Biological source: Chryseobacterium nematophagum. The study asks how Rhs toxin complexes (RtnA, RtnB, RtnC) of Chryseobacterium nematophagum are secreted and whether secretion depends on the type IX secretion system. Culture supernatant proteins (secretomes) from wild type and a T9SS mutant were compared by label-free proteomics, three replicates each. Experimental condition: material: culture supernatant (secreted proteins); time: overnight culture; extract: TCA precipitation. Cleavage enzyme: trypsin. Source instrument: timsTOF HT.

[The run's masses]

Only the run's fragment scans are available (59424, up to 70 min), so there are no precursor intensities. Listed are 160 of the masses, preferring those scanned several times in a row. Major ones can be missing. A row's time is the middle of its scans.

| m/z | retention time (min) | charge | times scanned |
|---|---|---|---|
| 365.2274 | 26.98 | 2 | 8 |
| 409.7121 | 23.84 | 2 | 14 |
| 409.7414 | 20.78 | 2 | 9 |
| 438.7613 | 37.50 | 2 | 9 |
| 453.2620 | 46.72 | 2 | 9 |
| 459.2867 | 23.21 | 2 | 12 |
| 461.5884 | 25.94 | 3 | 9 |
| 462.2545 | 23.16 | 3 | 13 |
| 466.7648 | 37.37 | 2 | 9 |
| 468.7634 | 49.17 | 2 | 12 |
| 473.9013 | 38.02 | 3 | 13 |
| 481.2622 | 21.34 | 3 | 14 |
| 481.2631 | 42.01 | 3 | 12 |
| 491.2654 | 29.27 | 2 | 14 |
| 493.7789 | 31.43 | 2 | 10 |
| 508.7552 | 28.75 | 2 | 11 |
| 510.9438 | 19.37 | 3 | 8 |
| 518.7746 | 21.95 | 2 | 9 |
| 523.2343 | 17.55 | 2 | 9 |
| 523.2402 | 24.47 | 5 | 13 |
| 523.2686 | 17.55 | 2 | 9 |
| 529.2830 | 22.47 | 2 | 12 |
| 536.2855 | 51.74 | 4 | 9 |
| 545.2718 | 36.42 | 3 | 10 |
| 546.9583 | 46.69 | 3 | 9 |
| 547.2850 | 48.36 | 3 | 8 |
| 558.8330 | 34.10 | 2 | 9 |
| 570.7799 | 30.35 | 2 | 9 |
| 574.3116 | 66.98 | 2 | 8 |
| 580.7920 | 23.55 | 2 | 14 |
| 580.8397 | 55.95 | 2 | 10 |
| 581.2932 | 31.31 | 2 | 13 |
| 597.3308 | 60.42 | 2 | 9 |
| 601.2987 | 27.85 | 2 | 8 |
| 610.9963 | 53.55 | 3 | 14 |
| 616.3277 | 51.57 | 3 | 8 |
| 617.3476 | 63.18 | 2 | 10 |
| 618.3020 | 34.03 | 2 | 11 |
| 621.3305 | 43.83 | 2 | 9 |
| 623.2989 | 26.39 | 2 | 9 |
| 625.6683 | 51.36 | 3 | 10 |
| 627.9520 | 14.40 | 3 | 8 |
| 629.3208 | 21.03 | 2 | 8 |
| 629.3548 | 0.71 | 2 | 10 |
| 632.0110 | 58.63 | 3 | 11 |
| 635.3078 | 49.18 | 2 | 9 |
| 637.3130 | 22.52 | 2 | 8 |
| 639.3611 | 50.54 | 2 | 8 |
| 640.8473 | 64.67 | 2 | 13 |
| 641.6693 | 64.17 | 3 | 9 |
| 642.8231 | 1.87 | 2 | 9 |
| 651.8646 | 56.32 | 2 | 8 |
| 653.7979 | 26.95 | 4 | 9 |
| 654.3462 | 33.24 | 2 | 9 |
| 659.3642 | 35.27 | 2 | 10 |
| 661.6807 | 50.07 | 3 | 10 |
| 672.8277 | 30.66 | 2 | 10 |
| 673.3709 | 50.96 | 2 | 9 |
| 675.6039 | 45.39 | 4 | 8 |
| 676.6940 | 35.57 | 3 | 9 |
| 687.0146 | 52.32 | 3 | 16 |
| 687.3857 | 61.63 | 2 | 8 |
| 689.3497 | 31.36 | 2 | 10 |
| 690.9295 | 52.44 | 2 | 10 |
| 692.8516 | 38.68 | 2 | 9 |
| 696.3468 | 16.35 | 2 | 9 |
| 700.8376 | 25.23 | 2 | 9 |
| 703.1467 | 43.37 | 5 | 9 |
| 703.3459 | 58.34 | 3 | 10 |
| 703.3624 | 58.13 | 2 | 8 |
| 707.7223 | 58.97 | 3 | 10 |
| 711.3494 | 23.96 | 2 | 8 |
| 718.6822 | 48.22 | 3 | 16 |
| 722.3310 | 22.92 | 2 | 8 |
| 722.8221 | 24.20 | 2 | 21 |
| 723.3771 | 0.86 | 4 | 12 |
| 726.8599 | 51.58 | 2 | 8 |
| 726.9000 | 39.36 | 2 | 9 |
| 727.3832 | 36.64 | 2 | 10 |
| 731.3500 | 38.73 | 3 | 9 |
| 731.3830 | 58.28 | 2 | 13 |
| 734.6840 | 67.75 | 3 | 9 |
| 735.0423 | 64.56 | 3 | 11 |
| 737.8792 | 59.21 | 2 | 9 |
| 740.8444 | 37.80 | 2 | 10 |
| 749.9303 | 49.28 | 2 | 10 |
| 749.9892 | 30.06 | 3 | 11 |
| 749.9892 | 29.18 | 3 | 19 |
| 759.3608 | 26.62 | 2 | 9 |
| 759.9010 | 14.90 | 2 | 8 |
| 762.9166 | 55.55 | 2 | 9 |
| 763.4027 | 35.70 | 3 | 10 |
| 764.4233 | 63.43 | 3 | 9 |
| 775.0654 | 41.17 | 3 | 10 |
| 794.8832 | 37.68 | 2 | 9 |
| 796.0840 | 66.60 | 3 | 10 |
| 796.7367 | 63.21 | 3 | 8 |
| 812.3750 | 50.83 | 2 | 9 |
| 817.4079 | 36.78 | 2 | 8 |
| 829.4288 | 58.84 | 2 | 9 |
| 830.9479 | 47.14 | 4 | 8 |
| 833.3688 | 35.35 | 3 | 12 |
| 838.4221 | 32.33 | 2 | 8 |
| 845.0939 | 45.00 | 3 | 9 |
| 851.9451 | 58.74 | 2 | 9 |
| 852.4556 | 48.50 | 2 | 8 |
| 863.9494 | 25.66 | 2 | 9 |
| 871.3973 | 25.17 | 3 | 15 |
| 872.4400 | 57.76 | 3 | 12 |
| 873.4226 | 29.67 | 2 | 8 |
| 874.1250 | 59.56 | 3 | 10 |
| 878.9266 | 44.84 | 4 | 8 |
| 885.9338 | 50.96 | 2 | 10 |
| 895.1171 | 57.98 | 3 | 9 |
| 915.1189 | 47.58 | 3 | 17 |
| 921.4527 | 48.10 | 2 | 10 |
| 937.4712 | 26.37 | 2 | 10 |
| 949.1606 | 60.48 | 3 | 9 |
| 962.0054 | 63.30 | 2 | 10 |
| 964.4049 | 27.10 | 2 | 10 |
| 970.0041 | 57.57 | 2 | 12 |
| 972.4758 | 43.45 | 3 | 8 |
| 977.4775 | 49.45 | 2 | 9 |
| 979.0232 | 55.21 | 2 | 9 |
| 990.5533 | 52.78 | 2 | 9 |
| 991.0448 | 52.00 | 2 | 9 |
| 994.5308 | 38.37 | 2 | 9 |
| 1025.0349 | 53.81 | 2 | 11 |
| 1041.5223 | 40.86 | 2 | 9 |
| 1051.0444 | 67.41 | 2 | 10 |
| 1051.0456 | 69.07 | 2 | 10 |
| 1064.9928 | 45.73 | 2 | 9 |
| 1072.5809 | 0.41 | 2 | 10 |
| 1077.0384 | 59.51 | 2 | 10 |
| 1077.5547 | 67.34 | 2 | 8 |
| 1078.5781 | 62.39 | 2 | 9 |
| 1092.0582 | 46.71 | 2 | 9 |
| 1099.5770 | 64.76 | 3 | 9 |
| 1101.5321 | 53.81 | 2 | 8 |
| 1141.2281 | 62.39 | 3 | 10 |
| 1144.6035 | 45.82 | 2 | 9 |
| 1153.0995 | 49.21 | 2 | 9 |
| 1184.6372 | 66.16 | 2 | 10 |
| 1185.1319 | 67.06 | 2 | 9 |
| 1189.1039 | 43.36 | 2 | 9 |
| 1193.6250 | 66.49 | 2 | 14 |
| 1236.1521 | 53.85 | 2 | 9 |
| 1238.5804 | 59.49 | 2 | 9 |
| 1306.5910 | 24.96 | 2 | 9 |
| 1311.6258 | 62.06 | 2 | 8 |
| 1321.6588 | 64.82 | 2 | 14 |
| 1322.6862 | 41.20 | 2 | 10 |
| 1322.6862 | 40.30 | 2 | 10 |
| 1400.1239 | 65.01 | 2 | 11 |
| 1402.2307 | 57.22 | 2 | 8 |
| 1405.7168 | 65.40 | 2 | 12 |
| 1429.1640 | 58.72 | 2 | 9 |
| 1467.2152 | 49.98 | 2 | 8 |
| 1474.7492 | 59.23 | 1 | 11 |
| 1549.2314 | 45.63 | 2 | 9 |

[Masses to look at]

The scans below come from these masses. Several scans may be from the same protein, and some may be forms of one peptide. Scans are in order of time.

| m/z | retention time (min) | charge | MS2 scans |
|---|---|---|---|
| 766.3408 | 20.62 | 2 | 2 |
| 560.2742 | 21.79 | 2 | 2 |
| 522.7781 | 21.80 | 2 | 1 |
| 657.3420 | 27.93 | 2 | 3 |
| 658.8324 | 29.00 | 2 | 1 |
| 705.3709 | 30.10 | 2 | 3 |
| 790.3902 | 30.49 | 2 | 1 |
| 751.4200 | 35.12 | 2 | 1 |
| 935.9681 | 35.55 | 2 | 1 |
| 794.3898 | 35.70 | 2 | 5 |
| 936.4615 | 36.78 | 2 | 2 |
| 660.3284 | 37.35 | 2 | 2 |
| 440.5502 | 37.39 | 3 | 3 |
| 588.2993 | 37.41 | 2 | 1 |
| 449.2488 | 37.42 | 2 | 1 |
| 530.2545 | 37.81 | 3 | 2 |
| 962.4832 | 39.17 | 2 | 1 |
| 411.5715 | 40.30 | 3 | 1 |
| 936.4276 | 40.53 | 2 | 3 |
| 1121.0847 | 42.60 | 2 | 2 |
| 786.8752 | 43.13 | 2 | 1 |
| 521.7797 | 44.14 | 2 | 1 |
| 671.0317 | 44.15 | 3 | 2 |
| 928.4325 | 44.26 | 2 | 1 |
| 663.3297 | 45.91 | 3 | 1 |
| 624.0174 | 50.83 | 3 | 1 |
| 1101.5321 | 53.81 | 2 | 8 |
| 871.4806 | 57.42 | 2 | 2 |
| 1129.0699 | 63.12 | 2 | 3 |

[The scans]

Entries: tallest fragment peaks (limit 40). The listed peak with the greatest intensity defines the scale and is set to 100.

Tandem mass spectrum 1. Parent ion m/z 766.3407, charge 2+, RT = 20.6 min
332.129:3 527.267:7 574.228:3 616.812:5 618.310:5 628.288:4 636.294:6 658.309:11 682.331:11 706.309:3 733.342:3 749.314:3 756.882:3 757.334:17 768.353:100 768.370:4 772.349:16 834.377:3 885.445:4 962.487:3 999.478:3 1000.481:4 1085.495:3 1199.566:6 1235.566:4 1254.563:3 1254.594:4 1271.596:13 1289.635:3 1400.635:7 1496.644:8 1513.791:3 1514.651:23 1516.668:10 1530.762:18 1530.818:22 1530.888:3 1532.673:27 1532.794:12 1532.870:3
Possible sequences:
* MEANSNLNMNHTR | 99%
Ions assigned: 527.267 [y4]; 658.309 [y5 +M]; 772.349 [y6 +N]; 885.445 [y7 +L]; 999.478 [y8 +N]; 1271.596 [y11 +ANS]; 636.294 [y11^2]; 1400.635 [y12 +E]; 332.129 [b3 +MEA]; 1254.563 [y11-NH3]; 757.334 [prec-H2O^2]; 1000.481 [y8 13C]

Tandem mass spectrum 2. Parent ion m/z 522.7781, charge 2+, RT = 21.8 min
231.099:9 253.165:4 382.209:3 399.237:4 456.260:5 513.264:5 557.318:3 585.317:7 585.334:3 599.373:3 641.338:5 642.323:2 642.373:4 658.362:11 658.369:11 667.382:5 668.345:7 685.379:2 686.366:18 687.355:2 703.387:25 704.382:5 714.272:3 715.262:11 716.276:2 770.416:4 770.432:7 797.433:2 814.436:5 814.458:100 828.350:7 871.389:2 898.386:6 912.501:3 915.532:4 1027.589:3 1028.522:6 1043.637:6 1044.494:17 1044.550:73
Possible sequences: no reliable match

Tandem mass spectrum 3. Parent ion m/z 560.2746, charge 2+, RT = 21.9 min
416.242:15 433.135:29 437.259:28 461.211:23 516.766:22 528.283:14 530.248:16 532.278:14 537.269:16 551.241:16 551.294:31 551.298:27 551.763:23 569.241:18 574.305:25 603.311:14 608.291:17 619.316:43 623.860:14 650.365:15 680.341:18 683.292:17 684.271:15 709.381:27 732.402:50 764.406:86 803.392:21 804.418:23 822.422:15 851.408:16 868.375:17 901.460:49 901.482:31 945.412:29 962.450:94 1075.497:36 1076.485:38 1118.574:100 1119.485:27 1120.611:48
Possible sequences:
* SMHNVGATFR | 99%
Ions assigned: 551.294 [y5]; 650.365 [y6 +V]; 764.406 [y7 +N]; 901.460 [y8 +H]; 516.766 [y9^2 +M]; 569.241 [b5]; 945.412 [b9]; 551.241 [b5-H2O]; 551.763 [prec-NH3^2]

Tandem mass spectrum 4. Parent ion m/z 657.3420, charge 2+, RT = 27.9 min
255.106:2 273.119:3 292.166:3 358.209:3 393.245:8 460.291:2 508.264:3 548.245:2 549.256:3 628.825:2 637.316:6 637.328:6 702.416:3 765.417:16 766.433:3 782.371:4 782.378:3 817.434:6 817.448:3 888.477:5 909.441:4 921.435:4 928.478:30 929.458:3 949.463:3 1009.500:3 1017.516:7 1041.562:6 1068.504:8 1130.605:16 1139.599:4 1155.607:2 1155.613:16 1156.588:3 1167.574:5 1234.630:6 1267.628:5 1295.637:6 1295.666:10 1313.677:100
Possible sequences:
* GTNIYKEDFVK | 99%
Ions assigned: 393.245 [y3 +FVK]; 637.316 [y5 +ED]; 765.417 [y6 +K]; 928.478 [y7 +Y]; 1041.562 [y8 +I]; 1155.607 [y9 +N]; 628.825 [y10^2 +T]; 273.119 [b3 +GTN]; 549.256 [b5 +IY]; 921.435 [b8 +KED]; 1068.504 [b9 +F]; 1167.574 [b10 +V]; 255.106 [b3-H2O]; 1313.677 [prec]
Looks chimeric with: ALIEADIEGQKK/2 at m/z 657.87, with 460.291 [y4]; 702.416 [y6]; 888.477 [y8]; 1017.516 [y9]; 1130.605 [y10]

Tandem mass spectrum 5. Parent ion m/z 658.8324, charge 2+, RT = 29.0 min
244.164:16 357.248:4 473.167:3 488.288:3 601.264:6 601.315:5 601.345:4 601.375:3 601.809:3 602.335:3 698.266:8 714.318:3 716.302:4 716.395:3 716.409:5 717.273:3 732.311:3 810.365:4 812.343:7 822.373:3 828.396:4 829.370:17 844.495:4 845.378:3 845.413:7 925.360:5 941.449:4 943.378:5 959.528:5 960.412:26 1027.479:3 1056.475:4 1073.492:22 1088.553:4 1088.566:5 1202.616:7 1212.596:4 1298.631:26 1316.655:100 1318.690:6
Possible sequences:
* NNEDKDIMIPK | 99%
Ions assigned: 244.164 [y2 +PK]; 357.248 [y3 +I]; 488.288 [y4 +M]; 601.375 [y5 +I]; 716.395 [y6 +D]; 844.495 [y7 +K]; 959.528 [y8 +D]; 1088.566 [y9 +E]; 1202.616 [y10 +N]; 601.809 [y10^2]; 473.167 [b4]; 601.264 [b5 +K]; 829.370 [b7 +DI]; 960.412 [b8 +M]; 1073.492 [b9 +I]; 698.266 [b6-H2O]; 812.343 [b7-NH3]; 943.378 [b8-NH3]; 1056.475 [b9-NH3]; 1316.655 [prec]

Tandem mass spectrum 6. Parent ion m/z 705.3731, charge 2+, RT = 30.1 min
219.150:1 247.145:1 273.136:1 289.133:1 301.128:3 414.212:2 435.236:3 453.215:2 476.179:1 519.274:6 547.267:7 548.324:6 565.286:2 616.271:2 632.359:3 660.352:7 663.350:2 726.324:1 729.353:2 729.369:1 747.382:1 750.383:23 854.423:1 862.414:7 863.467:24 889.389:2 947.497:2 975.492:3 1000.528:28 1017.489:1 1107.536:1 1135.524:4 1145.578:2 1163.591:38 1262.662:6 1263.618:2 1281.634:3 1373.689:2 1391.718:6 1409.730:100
Possible sequences: no reliable match

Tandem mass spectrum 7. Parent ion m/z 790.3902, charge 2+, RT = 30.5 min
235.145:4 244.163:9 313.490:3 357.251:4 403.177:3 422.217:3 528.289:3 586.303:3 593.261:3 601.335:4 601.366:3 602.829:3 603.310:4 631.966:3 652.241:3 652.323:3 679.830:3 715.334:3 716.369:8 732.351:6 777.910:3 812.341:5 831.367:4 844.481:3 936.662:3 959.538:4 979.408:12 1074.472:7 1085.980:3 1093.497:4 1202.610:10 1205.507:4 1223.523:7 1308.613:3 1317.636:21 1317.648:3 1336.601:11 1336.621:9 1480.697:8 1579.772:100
Against scan 5, this peptide measures about 263.12 Da heavier. Shared peaks include scan 5's y2, y3, y5, y7, y8 and y10. Shifted by that mass: that scan's b8 to 1223.523 (b10 here), b9 to 1336.601 (b11 here).
Possible sequences:
* VYN(deam)NEDKDIMIPK | 98%
Ions assigned: 244.163 [y2 +PK]; 357.251 [y3 +I]; 601.366 [y5 +IM]; 844.481 [y7 +KD]; 959.538 [y8 +D]; 1202.610 [y10 +NE]; 1317.636 [y11 +N(deam)]; 1480.697 [y12 +Y]; 979.408 [b8]; 1223.523 [b10 +IM]; 1336.601 [b11 +I]; 732.351 [y12-NH3^2]; 1074.472 [b9-H2O]; 1205.507 [b10-H2O]; 235.145 [a2]; 1308.613 [a11]; 1579.772 [prec]

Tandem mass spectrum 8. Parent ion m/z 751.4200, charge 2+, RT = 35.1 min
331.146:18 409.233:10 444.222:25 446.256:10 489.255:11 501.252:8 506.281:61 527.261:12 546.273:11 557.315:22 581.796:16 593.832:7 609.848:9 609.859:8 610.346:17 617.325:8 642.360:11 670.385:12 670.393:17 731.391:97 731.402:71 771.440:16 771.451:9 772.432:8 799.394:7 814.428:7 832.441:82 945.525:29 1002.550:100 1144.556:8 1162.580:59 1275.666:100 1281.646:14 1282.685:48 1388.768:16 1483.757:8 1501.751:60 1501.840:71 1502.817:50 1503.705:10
Possible sequences:
* IIIC(cam)GITPQPPHR | 99%
Ions assigned: 409.233 [y3 +PHR]; 506.281 [y4 +P]; 731.391 [y6 +PQ]; 832.441 [y7 +T]; 945.525 [y8 +I]; 1002.550 [y9 +G]; 1162.580 [y10 +C(cam)]; 581.796 [y10^2]; 1275.666 [y11 +I]; 1388.768 [y12 +I]; 557.315 [b5]; 670.393 [b6 +I]; 771.440 [b7 +T]; 489.255 [y4-NH3]; 617.325 [y5-NH3]; 814.428 [y7-H2O]; 1144.556 [y10-H2O]; 1501.840 [prec]; 331.146 [IC(cam)G internal]

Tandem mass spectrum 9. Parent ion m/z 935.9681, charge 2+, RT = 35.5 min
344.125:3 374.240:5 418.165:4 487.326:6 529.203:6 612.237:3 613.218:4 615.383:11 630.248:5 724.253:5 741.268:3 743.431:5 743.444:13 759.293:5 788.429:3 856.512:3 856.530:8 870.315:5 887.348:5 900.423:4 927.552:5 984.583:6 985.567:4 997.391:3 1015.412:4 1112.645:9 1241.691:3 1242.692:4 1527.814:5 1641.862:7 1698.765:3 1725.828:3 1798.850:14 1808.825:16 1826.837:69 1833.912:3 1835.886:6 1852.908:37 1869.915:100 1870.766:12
Possible sequences:
* NDNGQTEQGALQQLNIK | 99%
Ions assigned: 374.240 [y3 +NIK]; 487.326 [y4 +L]; 615.383 [y5 +Q]; 743.444 [y6 +Q]; 856.530 [y7 +L]; 984.583 [y9 +GA]; 1112.645 [y10 +Q]; 1241.691 [y11 +E]; 1527.814 [y14 +GQT]; 1641.862 [y15 +N]; 344.125 [b3 +NDN]; 529.203 [b5 +GQ]; 630.248 [b6 +T]; 759.293 [b7 +E]; 887.348 [b8 +Q]; 1015.412 [b10 +GA]; 612.237 [b6-H2O]; 613.218 [b6-NH3]; 870.315 [b8-NH3]; 997.391 [b10-H2O]; 1242.692 [y11 13C]

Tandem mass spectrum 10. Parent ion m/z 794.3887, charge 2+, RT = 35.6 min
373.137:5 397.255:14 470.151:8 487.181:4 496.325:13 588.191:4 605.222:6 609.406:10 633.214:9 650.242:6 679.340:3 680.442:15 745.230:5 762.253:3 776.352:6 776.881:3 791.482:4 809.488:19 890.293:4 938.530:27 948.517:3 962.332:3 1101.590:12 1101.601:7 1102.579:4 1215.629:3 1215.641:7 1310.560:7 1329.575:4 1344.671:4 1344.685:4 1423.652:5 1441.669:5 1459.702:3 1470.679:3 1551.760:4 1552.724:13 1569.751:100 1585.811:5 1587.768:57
Possible sequences:
* ENEDYNEVVIHVK | 90%
Ions assigned: 496.325 [y4]; 1215.641 [y10]; 1344.685 [y11 +E]; 373.137 [b3 +ENE]; 1441.669 [b12]; 470.151 [b4-H2O]; 633.214 [b5-H2O]; 1423.652 [b12-H2O]; 1587.768 [prec]

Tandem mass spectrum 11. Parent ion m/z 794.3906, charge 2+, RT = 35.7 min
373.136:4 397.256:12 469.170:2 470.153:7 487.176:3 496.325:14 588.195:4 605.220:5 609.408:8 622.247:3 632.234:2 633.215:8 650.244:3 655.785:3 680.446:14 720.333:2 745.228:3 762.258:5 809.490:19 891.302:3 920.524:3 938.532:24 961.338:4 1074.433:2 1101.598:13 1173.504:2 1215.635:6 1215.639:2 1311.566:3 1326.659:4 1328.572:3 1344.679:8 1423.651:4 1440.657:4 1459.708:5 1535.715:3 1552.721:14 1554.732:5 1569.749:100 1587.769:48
Same precursor as scan 10 and at about the same time. The peaks in common include scan 10's b3, y4, y10 and y11.
Possible sequences:
* ENEDYNEVVIHVK | 90%
Ions assigned: 496.325 [y4]; 1215.635 [y10]; 1344.679 [y11 +E]; 373.136 [b3 +ENE]; 920.524 [y8-NH3]; 1326.659 [y11-H2O]; 470.153 [b4-H2O]; 633.215 [b5-H2O]; 1074.433 [b9-H2O]; 1423.651 [b12-H2O]; 1587.769 [prec]

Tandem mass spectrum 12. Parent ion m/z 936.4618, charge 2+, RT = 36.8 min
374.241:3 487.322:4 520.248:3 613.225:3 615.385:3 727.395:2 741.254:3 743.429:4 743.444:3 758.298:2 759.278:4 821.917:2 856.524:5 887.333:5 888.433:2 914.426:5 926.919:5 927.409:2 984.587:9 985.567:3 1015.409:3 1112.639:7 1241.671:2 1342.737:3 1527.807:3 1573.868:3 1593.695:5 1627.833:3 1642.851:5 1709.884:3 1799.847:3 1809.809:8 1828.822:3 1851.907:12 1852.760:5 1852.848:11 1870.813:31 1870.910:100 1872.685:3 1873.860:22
Relative to scan 9, this peptide measures about 0.99 Da heavier. Shared peaks include that scan's y4, y5, y6, y7, y9, y10, y11 and y14. Moved by the same mass: that scan's y15 to 1642.851.
Possible sequences:
* NDN(deam)GQTEQGALQQLNIK | 80%
* NDNGQTEQGALQQLNIK isolated at M+1 | 10%
Ions assigned under the best match: 374.241 [y3 +NIK]; 487.322 [y4 +L]; 615.385 [y5 +Q]; 743.444 [y6 +Q]; 856.524 [y7 +L]; 984.587 [y9 +GA]; 1112.639 [y10 +Q]; 1241.671 [y11 +E]; 1342.737 [y12 +T]; 1527.807 [y14 +GQ]; 1642.851 [y15 +N(deam)]; 821.917 [y15^2]; 727.395 [y13-NH3^2]; 613.225 [b6-H2O]

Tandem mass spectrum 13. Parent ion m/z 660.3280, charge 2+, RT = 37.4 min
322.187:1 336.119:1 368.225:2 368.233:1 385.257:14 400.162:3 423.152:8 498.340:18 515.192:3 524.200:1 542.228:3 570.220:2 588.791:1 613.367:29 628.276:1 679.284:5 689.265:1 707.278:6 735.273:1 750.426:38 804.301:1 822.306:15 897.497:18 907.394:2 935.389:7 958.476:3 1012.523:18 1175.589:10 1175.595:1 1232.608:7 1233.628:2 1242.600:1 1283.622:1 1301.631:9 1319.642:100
Possible sequences:
* SGYDFHDIPLR | 99%
Ions assigned: 385.257 [y3 +PLR]; 498.340 [y4 +I]; 613.367 [y5 +D]; 750.426 [y6 +H]; 897.497 [y7 +F]; 1012.523 [y8 +D]; 1175.589 [y9 +Y]; 1232.608 [y10 +G]; 423.152 [b4]; 570.220 [b5 +F]; 707.278 [b6 +H]; 822.306 [b7 +D]; 935.389 [b8 +I]; 368.233 [y3-NH3]; 689.265 [b6-H2O]; 804.301 [b7-H2O]; 542.228 [a5]; 679.284 [a6]; 907.394 [a8]; 1319.642 [prec]; 336.119 [GYD internal]; 400.162 [DFH internal]; 515.192 [DFHD internal]

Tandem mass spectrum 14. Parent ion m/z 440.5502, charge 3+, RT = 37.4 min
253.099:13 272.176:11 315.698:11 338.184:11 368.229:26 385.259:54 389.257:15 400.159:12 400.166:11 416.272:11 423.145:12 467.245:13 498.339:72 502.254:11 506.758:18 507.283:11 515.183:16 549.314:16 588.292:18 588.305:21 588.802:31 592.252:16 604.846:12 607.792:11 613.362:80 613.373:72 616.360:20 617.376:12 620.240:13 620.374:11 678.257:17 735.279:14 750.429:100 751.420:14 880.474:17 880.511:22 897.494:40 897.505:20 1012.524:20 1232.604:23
Same neutral mass as scan 13, at another charge and at about the same time. Shared peaks include that scan's b4, y3, y4, y5, y6, y7, y8 and y10.
Possible sequences:
* SGYDFHDIPLR | 99%
Ions assigned: 385.259 [y3 +PLR]; 498.339 [y4 +I]; 613.362 [y5 +D]; 750.429 [y6 +H]; 897.494 [y7 +F]; 1012.524 [y8 +D]; 506.758 [y8^2]; 588.292 [y9^2 +Y]; 1232.604 [y10 +G]; 423.145 [b4]; 368.229 [y3-NH3]; 880.474 [y7-NH3]; 607.792 [y10-H2O^2]; 400.159 [DFH internal]

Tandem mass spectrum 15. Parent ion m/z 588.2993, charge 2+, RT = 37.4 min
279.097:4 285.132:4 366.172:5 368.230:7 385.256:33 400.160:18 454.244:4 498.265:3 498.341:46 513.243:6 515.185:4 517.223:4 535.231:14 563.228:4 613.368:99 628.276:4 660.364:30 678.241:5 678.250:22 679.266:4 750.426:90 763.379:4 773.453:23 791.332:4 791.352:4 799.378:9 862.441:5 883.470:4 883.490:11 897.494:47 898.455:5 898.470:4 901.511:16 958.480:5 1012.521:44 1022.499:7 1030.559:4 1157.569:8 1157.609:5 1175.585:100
Relative to scan 14, this peptide measures about 144.04 Da lighter. Recurring here: that scan's y3, y4, y5, y6, y7 and y8. Moved by the same mass: that scan's b4 to 279.097 (b2 here).
Possible sequences:
* YDFHDIPLR | 99%
Ions assigned: 385.256 [y3 +PLR]; 498.341 [y4 +I]; 613.368 [y5 +D]; 750.426 [y6 +H]; 897.494 [y7 +F]; 1012.521 [y8 +D]; 279.097 [b2 +YD]; 563.228 [b4 +FH]; 678.250 [b5 +D]; 791.332 [b6 +I]; 368.230 [y3-NH3]; 535.231 [a4]; 1175.585 [prec]; 285.132 [FH internal]; 400.160 [DFH internal]; 513.243 [FHDI internal]; 515.185 [DFHD internal]

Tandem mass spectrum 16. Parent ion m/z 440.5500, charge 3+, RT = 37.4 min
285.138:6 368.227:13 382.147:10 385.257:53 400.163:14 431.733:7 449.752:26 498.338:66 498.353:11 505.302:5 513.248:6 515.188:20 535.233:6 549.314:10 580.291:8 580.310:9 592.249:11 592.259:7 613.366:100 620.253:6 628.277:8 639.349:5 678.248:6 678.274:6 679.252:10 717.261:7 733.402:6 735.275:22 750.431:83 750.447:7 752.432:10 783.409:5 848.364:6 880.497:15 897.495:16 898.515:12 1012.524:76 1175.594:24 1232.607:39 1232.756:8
Same precursor as scan 14 and at about the same time. The peaks in common include scan 14's y3, y4, y5, y6, y7, y8 and y10.
Possible sequences:
* SGYDFHDIPLR | 99%
Ions assigned: 385.257 [y3 +PLR]; 498.338 [y4 +I]; 613.366 [y5 +D]; 750.431 [y6 +H]; 897.495 [y7 +F]; 1012.524 [y8 +D]; 1175.594 [y9 +Y]; 1232.607 [y10 +G]; 368.227 [y3-NH3]; 733.402 [y6-NH3]; 285.138 [FH internal]; 400.163 [DFH internal]; 513.248 [FHDI internal]; 515.188 [DFHD internal]

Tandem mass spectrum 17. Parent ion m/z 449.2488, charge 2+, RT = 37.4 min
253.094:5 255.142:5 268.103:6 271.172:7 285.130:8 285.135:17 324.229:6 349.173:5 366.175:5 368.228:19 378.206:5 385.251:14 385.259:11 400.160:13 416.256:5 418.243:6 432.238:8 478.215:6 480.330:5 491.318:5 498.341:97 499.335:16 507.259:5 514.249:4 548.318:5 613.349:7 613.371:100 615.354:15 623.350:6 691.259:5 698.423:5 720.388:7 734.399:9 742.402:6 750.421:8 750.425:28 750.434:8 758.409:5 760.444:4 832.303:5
Compared with scan 15, the neutral mass is about 278.10 Da lighter. The peaks in common include that scan's y3, y4, y5 and y6. Shifted by that mass: that scan's b4 to 285.135 (b2 here).
Possible sequences:
* FHDIPLR | 95%
Ions assigned: 385.259 [y3 +PLR]; 498.341 [y4 +I]; 613.371 [y5 +D]; 750.425 [y6 +H]; 285.135 [b2 +FH]; 400.160 [b3 +D]; 271.172 [y2-NH3]; 368.228 [y3-NH3]; 480.330 [y4-H2O]; 253.094 [HD internal]; 324.229 [IPL internal]; 366.175 [HDI internal]

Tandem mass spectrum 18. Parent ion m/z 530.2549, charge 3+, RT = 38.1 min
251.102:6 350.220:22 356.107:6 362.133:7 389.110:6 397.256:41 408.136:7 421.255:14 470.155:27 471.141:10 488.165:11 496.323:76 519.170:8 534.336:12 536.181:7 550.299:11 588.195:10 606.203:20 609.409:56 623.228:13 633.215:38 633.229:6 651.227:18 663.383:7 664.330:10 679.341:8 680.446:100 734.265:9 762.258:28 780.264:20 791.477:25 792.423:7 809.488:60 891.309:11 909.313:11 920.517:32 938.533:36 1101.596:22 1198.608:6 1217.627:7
Possible sequences:
* ENEDYN(deam)EVVIHVK | 35%
* ENEDYEN(deam)VVIHVK | 20%
* none of these | 45%
Ions assigned under the best match: 496.323 [y4]; 938.533 [y8]; 1101.596 [y9 +Y]; 488.165 [b4]; 651.227 [b5 +Y]; 920.517 [y8-H2O]; 1198.608 [y10-H2O]; 664.330 [y11-H2O^2]; 356.107 [b3-NH3]; 470.155 [b4-H2O]; 471.141 [b4-NH3]; 633.215 [b5-H2O]; 623.228 [a5]; 350.220 [VIH internal]

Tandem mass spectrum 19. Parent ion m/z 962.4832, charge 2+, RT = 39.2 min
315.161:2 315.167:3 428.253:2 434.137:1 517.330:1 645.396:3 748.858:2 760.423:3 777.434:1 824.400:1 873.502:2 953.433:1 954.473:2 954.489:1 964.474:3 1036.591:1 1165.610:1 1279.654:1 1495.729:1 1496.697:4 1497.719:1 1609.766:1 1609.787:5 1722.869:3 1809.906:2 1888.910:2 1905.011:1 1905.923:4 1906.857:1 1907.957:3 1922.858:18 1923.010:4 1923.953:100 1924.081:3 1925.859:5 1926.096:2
Possible sequences:
* NSLIGC(cam)NEYIDQLEKK | 99%
Ions assigned: 517.330 [y4]; 645.396 [y5 +Q]; 760.423 [y6 +D]; 873.502 [y7 +I]; 1165.610 [y9 +EY]; 1279.654 [y10 +N]; 1496.697 [y12 +GC(cam)]; 748.858 [y12^2]; 1609.787 [y13 +I]; 1722.869 [y14 +L]; 1809.906 [y15 +S]; 315.167 [b3 +NSL]; 428.253 [b4 +I]; 1923.953 [prec]

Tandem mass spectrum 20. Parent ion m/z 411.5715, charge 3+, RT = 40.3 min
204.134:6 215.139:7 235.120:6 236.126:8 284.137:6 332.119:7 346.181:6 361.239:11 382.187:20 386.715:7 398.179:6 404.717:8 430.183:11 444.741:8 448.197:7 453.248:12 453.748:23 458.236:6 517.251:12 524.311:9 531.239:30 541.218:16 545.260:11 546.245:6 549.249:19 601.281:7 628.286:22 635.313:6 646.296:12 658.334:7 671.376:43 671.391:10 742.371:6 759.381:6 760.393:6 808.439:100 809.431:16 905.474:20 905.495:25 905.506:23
Possible sequences:
* TILPHFYTLK | 99%
Ions assigned: 361.239 [y3 +TLK]; 524.311 [y4 +Y]; 671.376 [y5 +F]; 808.439 [y6 +H]; 404.717 [y6^2]; 905.495 [y7 +P]; 453.248 [y7^2]; 215.139 [b2 +TI]; 444.741 [y7-NH3^2]; 382.187 [PHF internal]; 448.197 [HFY internal]; 549.249 [HFYT internal]; 646.296 [PHFYT internal]; 759.381 [PHFYTL internal]

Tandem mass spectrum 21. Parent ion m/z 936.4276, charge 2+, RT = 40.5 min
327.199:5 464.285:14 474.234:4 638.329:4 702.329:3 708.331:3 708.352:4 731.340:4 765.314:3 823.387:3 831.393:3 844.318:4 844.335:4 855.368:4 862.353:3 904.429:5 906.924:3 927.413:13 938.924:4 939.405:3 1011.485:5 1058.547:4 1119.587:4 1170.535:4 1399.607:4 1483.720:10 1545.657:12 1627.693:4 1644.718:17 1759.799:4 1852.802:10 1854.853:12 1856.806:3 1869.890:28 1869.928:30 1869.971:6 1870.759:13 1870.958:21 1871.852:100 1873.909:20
Possible sequences:
* NLVM(ox)NNC(cam)GESC(cam)IGIFK | 90%
Ions assigned: 464.285 [y4]; 1170.535 [y10]; 1545.657 [y13 +M(ox)NN]; 1644.718 [y14 +V]; 327.199 [b3 +NLV]; 474.234 [b4 +M(ox)]; 702.329 [b6 +NN]; 862.353 [b7 +C(cam)]; 1627.693 [y14-NH3]; 638.329 [b6-CH4SO]; 844.335 [b7-H2O]; 904.429 [prec-CH4SO^2]; 927.413 [prec-H2O^2]; 1871.852 [prec]

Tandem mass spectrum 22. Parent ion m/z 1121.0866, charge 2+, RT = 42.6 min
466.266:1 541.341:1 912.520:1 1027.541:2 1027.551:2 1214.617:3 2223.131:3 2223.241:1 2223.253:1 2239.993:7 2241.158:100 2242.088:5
Possible sequences:
* VIQSIKNEDPQFVNYFTAK | 60%
* none of these | 40%
Ions assigned: 466.266 [y4]; 1214.617 [y10]; 541.341 [b5]; 912.520 [b8 +KNE]; 1027.541 [b9 +D]; 2241.158 [prec]

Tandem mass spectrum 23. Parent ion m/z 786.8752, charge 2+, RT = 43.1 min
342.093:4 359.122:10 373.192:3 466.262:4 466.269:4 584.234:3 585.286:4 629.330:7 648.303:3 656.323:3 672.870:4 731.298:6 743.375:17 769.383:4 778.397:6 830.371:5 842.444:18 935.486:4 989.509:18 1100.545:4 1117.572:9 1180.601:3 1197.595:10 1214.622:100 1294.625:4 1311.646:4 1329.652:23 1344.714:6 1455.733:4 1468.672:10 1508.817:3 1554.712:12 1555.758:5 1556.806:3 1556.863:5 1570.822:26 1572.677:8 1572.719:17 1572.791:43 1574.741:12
Possible sequences:
* NEDPQFVNYFTAK | 99%
Ions assigned: 466.269 [y4]; 629.330 [y5 +Y]; 743.375 [y6 +N]; 842.444 [y7 +V]; 989.509 [y8 +F]; 1117.572 [y9 +Q]; 1214.622 [y10 +P]; 1329.652 [y11 +D]; 359.122 [b3 +NED]; 584.234 [b5 +PQ]; 731.298 [b6 +F]; 830.371 [b7 +V]; 1100.545 [y9-NH3]; 1197.595 [y10-NH3]; 1311.646 [y11-H2O]; 656.323 [y11-H2O^2]; 342.093 [b3-NH3]

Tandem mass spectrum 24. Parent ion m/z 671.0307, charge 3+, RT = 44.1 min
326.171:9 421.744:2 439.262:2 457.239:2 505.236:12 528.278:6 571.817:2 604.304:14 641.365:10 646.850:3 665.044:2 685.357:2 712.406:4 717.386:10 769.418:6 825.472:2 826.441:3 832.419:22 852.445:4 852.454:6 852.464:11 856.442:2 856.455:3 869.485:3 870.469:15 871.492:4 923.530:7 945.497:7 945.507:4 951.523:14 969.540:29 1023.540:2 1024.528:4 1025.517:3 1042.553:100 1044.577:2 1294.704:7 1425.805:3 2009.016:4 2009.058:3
Possible sequences:
* GKGDVAIAGTVPLDIVNESR | 99%
Ions assigned: 505.236 [y4]; 604.304 [y5 +V]; 717.386 [y6 +I]; 832.419 [y7 +D]; 945.497 [y8 +L]; 1042.553 [y9 +P]; 457.239 [b5]; 528.278 [b6 +A]; 641.365 [b7 +I]; 712.406 [b8 +A]; 769.418 [b9 +G]; 870.469 [b10 +T]; 969.540 [b11 +V]; 1294.704 [b14 +PLD]; 1024.528 [y9-H2O]; 1025.517 [y9-NH3]; 852.454 [b10-H2O]; 951.523 [b11-H2O]; 326.171 [PLD internal]

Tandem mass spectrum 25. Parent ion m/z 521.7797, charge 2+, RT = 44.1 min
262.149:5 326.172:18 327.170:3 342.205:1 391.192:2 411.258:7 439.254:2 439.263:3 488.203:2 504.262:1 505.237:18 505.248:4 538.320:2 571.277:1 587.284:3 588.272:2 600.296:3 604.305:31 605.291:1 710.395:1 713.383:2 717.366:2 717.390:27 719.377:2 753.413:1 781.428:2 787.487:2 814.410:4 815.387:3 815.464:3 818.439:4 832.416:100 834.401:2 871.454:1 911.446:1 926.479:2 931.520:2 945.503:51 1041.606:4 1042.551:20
Compared with scan 24, this peptide measures about 968.53 Da lighter. The peaks in common include that scan's y4, y5, y6, y7 and y8. Shifted by that mass: that scan's b14 to 326.172 (b3 here).
Possible sequences:
* PLDIVNESR | 99%
Ions assigned: 262.149 [y2 +SR]; 391.192 [y3 +E]; 505.237 [y4 +N]; 604.305 [y5 +V]; 717.390 [y6 +I]; 832.416 [y7 +D]; 945.503 [y8 +L]; 326.172 [b3 +PLD]; 439.254 [b4 +I]; 538.320 [b5 +V]; 488.203 [y4-NH3]; 587.284 [y5-NH3]; 814.410 [y7-H2O]; 815.387 [y7-NH3]; 411.258 [a4]; 1042.551 [prec]; 342.205 [LDI internal]

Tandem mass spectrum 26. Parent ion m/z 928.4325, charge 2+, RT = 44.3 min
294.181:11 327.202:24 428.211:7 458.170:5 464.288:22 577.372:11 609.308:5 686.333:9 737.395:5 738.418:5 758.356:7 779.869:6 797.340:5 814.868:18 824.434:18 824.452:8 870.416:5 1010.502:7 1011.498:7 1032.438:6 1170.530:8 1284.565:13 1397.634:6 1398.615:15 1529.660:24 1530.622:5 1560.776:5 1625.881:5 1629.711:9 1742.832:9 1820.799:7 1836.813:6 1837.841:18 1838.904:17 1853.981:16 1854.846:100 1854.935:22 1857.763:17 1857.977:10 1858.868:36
Compared with scan 21, the neutral mass is about 15.99 Da lighter. Recurring here: scan 21's b3, y4 and y10. Shifted by that mass: scan 21's b6 to 686.333, y13 to 1529.660.
Possible sequences:
* NLVMNNC(cam)GESC(cam)IGIFK | 99%
Ions assigned: 294.181 [y2 +FK]; 464.288 [y4 +GI]; 577.372 [y5 +I]; 737.395 [y6 +C(cam)]; 824.434 [y7 +S]; 1010.502 [y9 +GE]; 1170.530 [y10 +C(cam)]; 1284.565 [y11 +N]; 1398.615 [y12 +N]; 1529.660 [y13 +M]; 814.868 [y14^2 +V]; 327.202 [b3 +NLV]; 686.333 [b6 +MNN]; 1032.438 [b9 +C(cam)GE]; 1011.498 [y9 13C]

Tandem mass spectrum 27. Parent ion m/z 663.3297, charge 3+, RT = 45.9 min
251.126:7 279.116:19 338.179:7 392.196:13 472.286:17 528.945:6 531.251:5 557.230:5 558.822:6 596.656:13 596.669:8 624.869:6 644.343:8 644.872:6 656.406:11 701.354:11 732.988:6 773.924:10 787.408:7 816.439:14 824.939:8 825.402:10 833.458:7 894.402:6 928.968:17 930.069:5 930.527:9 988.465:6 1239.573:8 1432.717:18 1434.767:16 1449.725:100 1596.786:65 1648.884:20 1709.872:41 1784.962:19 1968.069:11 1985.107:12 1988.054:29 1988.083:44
Possible sequences:
* MFLFPLNHYNFSSDKK | 90%
Ions assigned: 825.402 [y7]; 988.465 [y8 +Y]; 1239.573 [y10 +NH]; 1449.725 [y12 +PL]; 1596.786 [y13 +F]; 1709.872 [y14 +L]; 928.968 [y15^2 +F]; 279.116 [b2 +MF]; 392.196 [b3 +L]; 251.126 [a2]

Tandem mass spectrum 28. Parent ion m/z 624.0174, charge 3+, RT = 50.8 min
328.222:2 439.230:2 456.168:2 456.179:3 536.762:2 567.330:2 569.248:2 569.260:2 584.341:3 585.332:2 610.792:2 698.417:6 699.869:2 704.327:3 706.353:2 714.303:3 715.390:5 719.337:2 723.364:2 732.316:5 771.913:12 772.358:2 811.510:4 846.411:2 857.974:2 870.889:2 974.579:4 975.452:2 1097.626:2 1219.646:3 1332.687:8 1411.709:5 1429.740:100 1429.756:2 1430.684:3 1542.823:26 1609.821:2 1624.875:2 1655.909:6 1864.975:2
Possible sequences:
* TILLPNEDYILFYKK | 99%
Ions assigned: 585.332 [y4]; 698.417 [y5 +L]; 811.510 [y6 +I]; 974.579 [y7 +Y]; 1332.687 [y10 +NED]; 1429.740 [y11 +P]; 1542.823 [y12 +L]; 771.913 [y12^2]; 1655.909 [y13 +L]; 328.222 [b3 +TIL]; 567.330 [y4-H2O]; 1411.709 [y11-H2O]; 732.316 [PNEDYI internal]

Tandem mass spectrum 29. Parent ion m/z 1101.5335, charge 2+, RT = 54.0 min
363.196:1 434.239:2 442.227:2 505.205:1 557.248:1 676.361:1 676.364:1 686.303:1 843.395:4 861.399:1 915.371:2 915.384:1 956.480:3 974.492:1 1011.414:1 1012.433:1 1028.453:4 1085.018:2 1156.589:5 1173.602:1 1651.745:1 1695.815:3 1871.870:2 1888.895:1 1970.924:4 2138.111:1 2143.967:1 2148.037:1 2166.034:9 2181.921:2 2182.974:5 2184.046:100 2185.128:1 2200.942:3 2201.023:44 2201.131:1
Possible sequences: no confident match

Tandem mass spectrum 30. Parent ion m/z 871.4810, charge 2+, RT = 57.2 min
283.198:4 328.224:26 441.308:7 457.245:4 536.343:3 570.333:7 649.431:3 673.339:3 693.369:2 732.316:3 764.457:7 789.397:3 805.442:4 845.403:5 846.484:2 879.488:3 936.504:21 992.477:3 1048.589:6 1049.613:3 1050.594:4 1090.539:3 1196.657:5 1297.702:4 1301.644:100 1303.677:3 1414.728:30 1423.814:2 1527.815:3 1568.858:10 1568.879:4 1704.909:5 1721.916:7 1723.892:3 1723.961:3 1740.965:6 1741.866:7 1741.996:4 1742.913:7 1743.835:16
Relative to scan 28, the neutral mass is about 128.08 Da lighter. Shared peaks include scan 28's b3. Moved by the same mass: that scan's y4 to 457.245 (y3 here), y5 to 570.333 (y4 here), y7 to 846.484 (y6 here), y11 to 1301.644 (y10 here), y12 to 1414.728 (y11 here).
Possible sequences:
* TILLPNEDYILFYK | 99%
Ions assigned: 457.245 [y3 +FYK]; 570.333 [y4 +L]; 846.484 [y6 +YI]; 1090.539 [y8 +ED]; 1301.644 [y10 +PN]; 1414.728 [y11 +L]; 1527.815 [y12 +L]; 328.224 [b3 +TIL]; 441.308 [b4 +L]

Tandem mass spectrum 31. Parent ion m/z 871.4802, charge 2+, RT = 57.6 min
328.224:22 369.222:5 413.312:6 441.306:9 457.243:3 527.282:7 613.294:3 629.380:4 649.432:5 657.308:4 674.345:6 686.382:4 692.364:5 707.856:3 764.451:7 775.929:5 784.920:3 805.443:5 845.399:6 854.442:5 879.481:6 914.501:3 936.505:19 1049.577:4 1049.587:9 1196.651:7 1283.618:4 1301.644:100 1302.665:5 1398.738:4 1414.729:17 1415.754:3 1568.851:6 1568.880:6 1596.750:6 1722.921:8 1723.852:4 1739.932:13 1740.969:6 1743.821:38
Same precursor as scan 30 and at about the same time. Shared peaks include that scan's b3, b4, y3, y10 and y11.
Possible sequences:
* TILLPNEDYILFYK | 60%
* none of these | 40%
Ions assigned: 457.243 [y3 +FYK]; 1301.644 [y10]; 1414.729 [y11 +L]; 707.856 [y11^2]; 328.224 [b3 +TIL]; 441.306 [b4 +L]; 1283.618 [y10-H2O]; 1415.754 [b12-NH3]; 413.312 [a4]

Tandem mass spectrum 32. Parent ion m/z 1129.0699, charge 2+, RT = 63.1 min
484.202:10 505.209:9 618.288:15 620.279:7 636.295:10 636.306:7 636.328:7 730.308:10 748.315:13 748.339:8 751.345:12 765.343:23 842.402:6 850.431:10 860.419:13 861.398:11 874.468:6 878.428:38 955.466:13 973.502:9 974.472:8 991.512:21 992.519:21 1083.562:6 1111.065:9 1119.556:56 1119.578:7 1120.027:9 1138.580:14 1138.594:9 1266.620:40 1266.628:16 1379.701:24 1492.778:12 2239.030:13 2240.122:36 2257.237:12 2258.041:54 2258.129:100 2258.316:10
Possible sequences:
* TYGSNLEIIFPATVDMNMLK | 90%
Ions assigned: 636.328 [y5]; 751.345 [y6 +D]; 850.431 [y7 +V]; 1119.556 [y10 +PAT]; 1266.620 [y11 +F]; 1379.701 [y12 +I]; 1492.778 [y13 +I]; 636.295 [b6]; 765.343 [b7 +E]; 878.428 [b8 +I]; 991.512 [b9 +I]; 1138.580 [b10 +F]; 505.209 [b5-H2O]; 618.288 [b6-H2O]; 748.315 [b7-NH3]; 860.419 [b8-H2O]; 861.398 [b8-NH3]; 973.502 [b9-H2O]; 974.472 [b9-NH3]; 992.519 [b9 13C]

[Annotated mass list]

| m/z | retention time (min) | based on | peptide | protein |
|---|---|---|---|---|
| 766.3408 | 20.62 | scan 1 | MEANSNLNMNHTR | Right-handed parallel beta-helix repeat-containing protein (A0A3M7L648) |
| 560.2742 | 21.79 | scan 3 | SMHNVGATFR | TrmH family RNA methyltransferase (A0A3M7LDQ1) |
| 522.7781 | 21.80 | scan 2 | unknown | - |
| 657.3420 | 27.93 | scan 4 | GTNIYKEDFVK | Uncharacterized protein (A0A3M7LEX2) |
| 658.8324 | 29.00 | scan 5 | NNEDKDIMIPK | Right-handed parallel beta-helix repeat-containing protein (A0A3M7L648) |
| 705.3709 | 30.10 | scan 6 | unknown | - |
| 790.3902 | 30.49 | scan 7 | VYN(deam)NEDKDIMIPK | Right-handed parallel beta-helix repeat-containing protein (A0A3M7L648) |
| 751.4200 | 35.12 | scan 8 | IIIC(cam)GITPQPPHR | TrmH family RNA methyltransferase (A0A3M7LDQ1) |
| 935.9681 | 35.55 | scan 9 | NDNGQTEQGALQQLNIK | Right-handed parallel beta-helix repeat-containing protein (A0A3M7L648) |
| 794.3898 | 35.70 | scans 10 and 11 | ENEDYNEVVIHVK | TonB-dependent receptor (A0A3M7TIJ3) |
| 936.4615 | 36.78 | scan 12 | NDN(deam)GQTEQGALQQLNIK (uncertain) | Right-handed parallel beta-helix repeat-containing protein (A0A3M7L648) |
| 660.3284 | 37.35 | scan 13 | SGYDFHDIPLR | Right-handed parallel beta-helix repeat-containing protein (A0A3M7L648) |
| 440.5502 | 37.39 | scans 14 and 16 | SGYDFHDIPLR | Right-handed parallel beta-helix repeat-containing protein (A0A3M7L648) |
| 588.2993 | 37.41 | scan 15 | YDFHDIPLR | Right-handed parallel beta-helix repeat-containing protein (A0A3M7L648) |
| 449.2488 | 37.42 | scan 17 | FHDIPLR | Right-handed parallel beta-helix repeat-containing protein (A0A3M7L648) |
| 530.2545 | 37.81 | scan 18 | ENEDYN(deam)EVVIHVK (only a guess) | TonB-dependent receptor (A0A3M7TIJ3), if the peptide is right |
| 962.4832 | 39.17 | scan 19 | NSLIGC(cam)NEYIDQLEKK | Uncharacterized protein (A0A3M7L5R2) |
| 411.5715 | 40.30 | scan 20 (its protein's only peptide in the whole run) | TILPHFYTLK | 3-hydroxyacyl-ACP dehydratase (A0A3M7LEU7) (rests on one peptide) |
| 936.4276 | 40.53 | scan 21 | NLVM(ox)NNC(cam)GESC(cam)IGIFK | Right-handed parallel beta-helix repeat-containing protein (A0A3M7L648) |
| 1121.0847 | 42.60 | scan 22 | VIQSIKNEDPQFVNYFTAK (uncertain) | Right-handed parallel beta-helix repeat-containing protein (A0A3M7L648), if the peptide is right |
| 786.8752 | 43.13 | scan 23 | NEDPQFVNYFTAK | Right-handed parallel beta-helix repeat-containing protein (A0A3M7L648) |
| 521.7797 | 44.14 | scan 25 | PLDIVNESR | Right-handed parallel beta-helix repeat-containing protein (A0A3M7L648) |
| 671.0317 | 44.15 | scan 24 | GKGDVAIAGTVPLDIVNESR | Right-handed parallel beta-helix repeat-containing protein (A0A3M7L648) |
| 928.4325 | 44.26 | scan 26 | NLVMNNC(cam)GESC(cam)IGIFK | Right-handed parallel beta-helix repeat-containing protein (A0A3M7L648) |
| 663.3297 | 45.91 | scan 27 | MFLFPLNHYNFSSDKK | Uncharacterized protein (A0A3M7L5R2) |
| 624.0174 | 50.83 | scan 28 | TILLPNEDYILFYKK | Uncharacterized protein (A0A3M7LEX2) |
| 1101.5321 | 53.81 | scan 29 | unknown | - |
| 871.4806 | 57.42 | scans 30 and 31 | TILLPNEDYILFYK | Uncharacterized protein (A0A3M7LEX2) |
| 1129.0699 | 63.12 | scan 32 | TYGSNLEIIFPATVDMNMLK | Uncharacterized protein (A0A3M7L5R2) |

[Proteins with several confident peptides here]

- Scans 1, 5, 7, 9, 12, 13, 14, 15, 16, 17, 21, 23, 24, 25 and 26: 11 peptides of Right-handed parallel beta-helix repeat-containing protein (D1632_18045, A0A3M7L648). These scans cover residues 59-71, 90-100, 242-254, 295-310, 344-360, 415-427 and 440-459 of its 469 residues. Scan 22 may belong here too.
- Scans 3 and 8: 2 peptides of TrmH family RNA methyltransferase (D1632_02485, A0A3M7LDQ1). These scans cover residues 35-44 and 54-66 of its 176 residues.
- Scans 4, 28 and 30: 3 peptides of Uncharacterized protein (D1632_00280, A0A3M7LEX2). These scans cover residues 60-74 and 76-86 of its 150 residues. Scan 31 may belong here too.
- Scans 19, 27 and 32: 3 peptides of Uncharacterized protein (D1632_17320, A0A3M7L5R2). These scans cover residues 24-43, 113-128 and 140-155 of its 173 residues.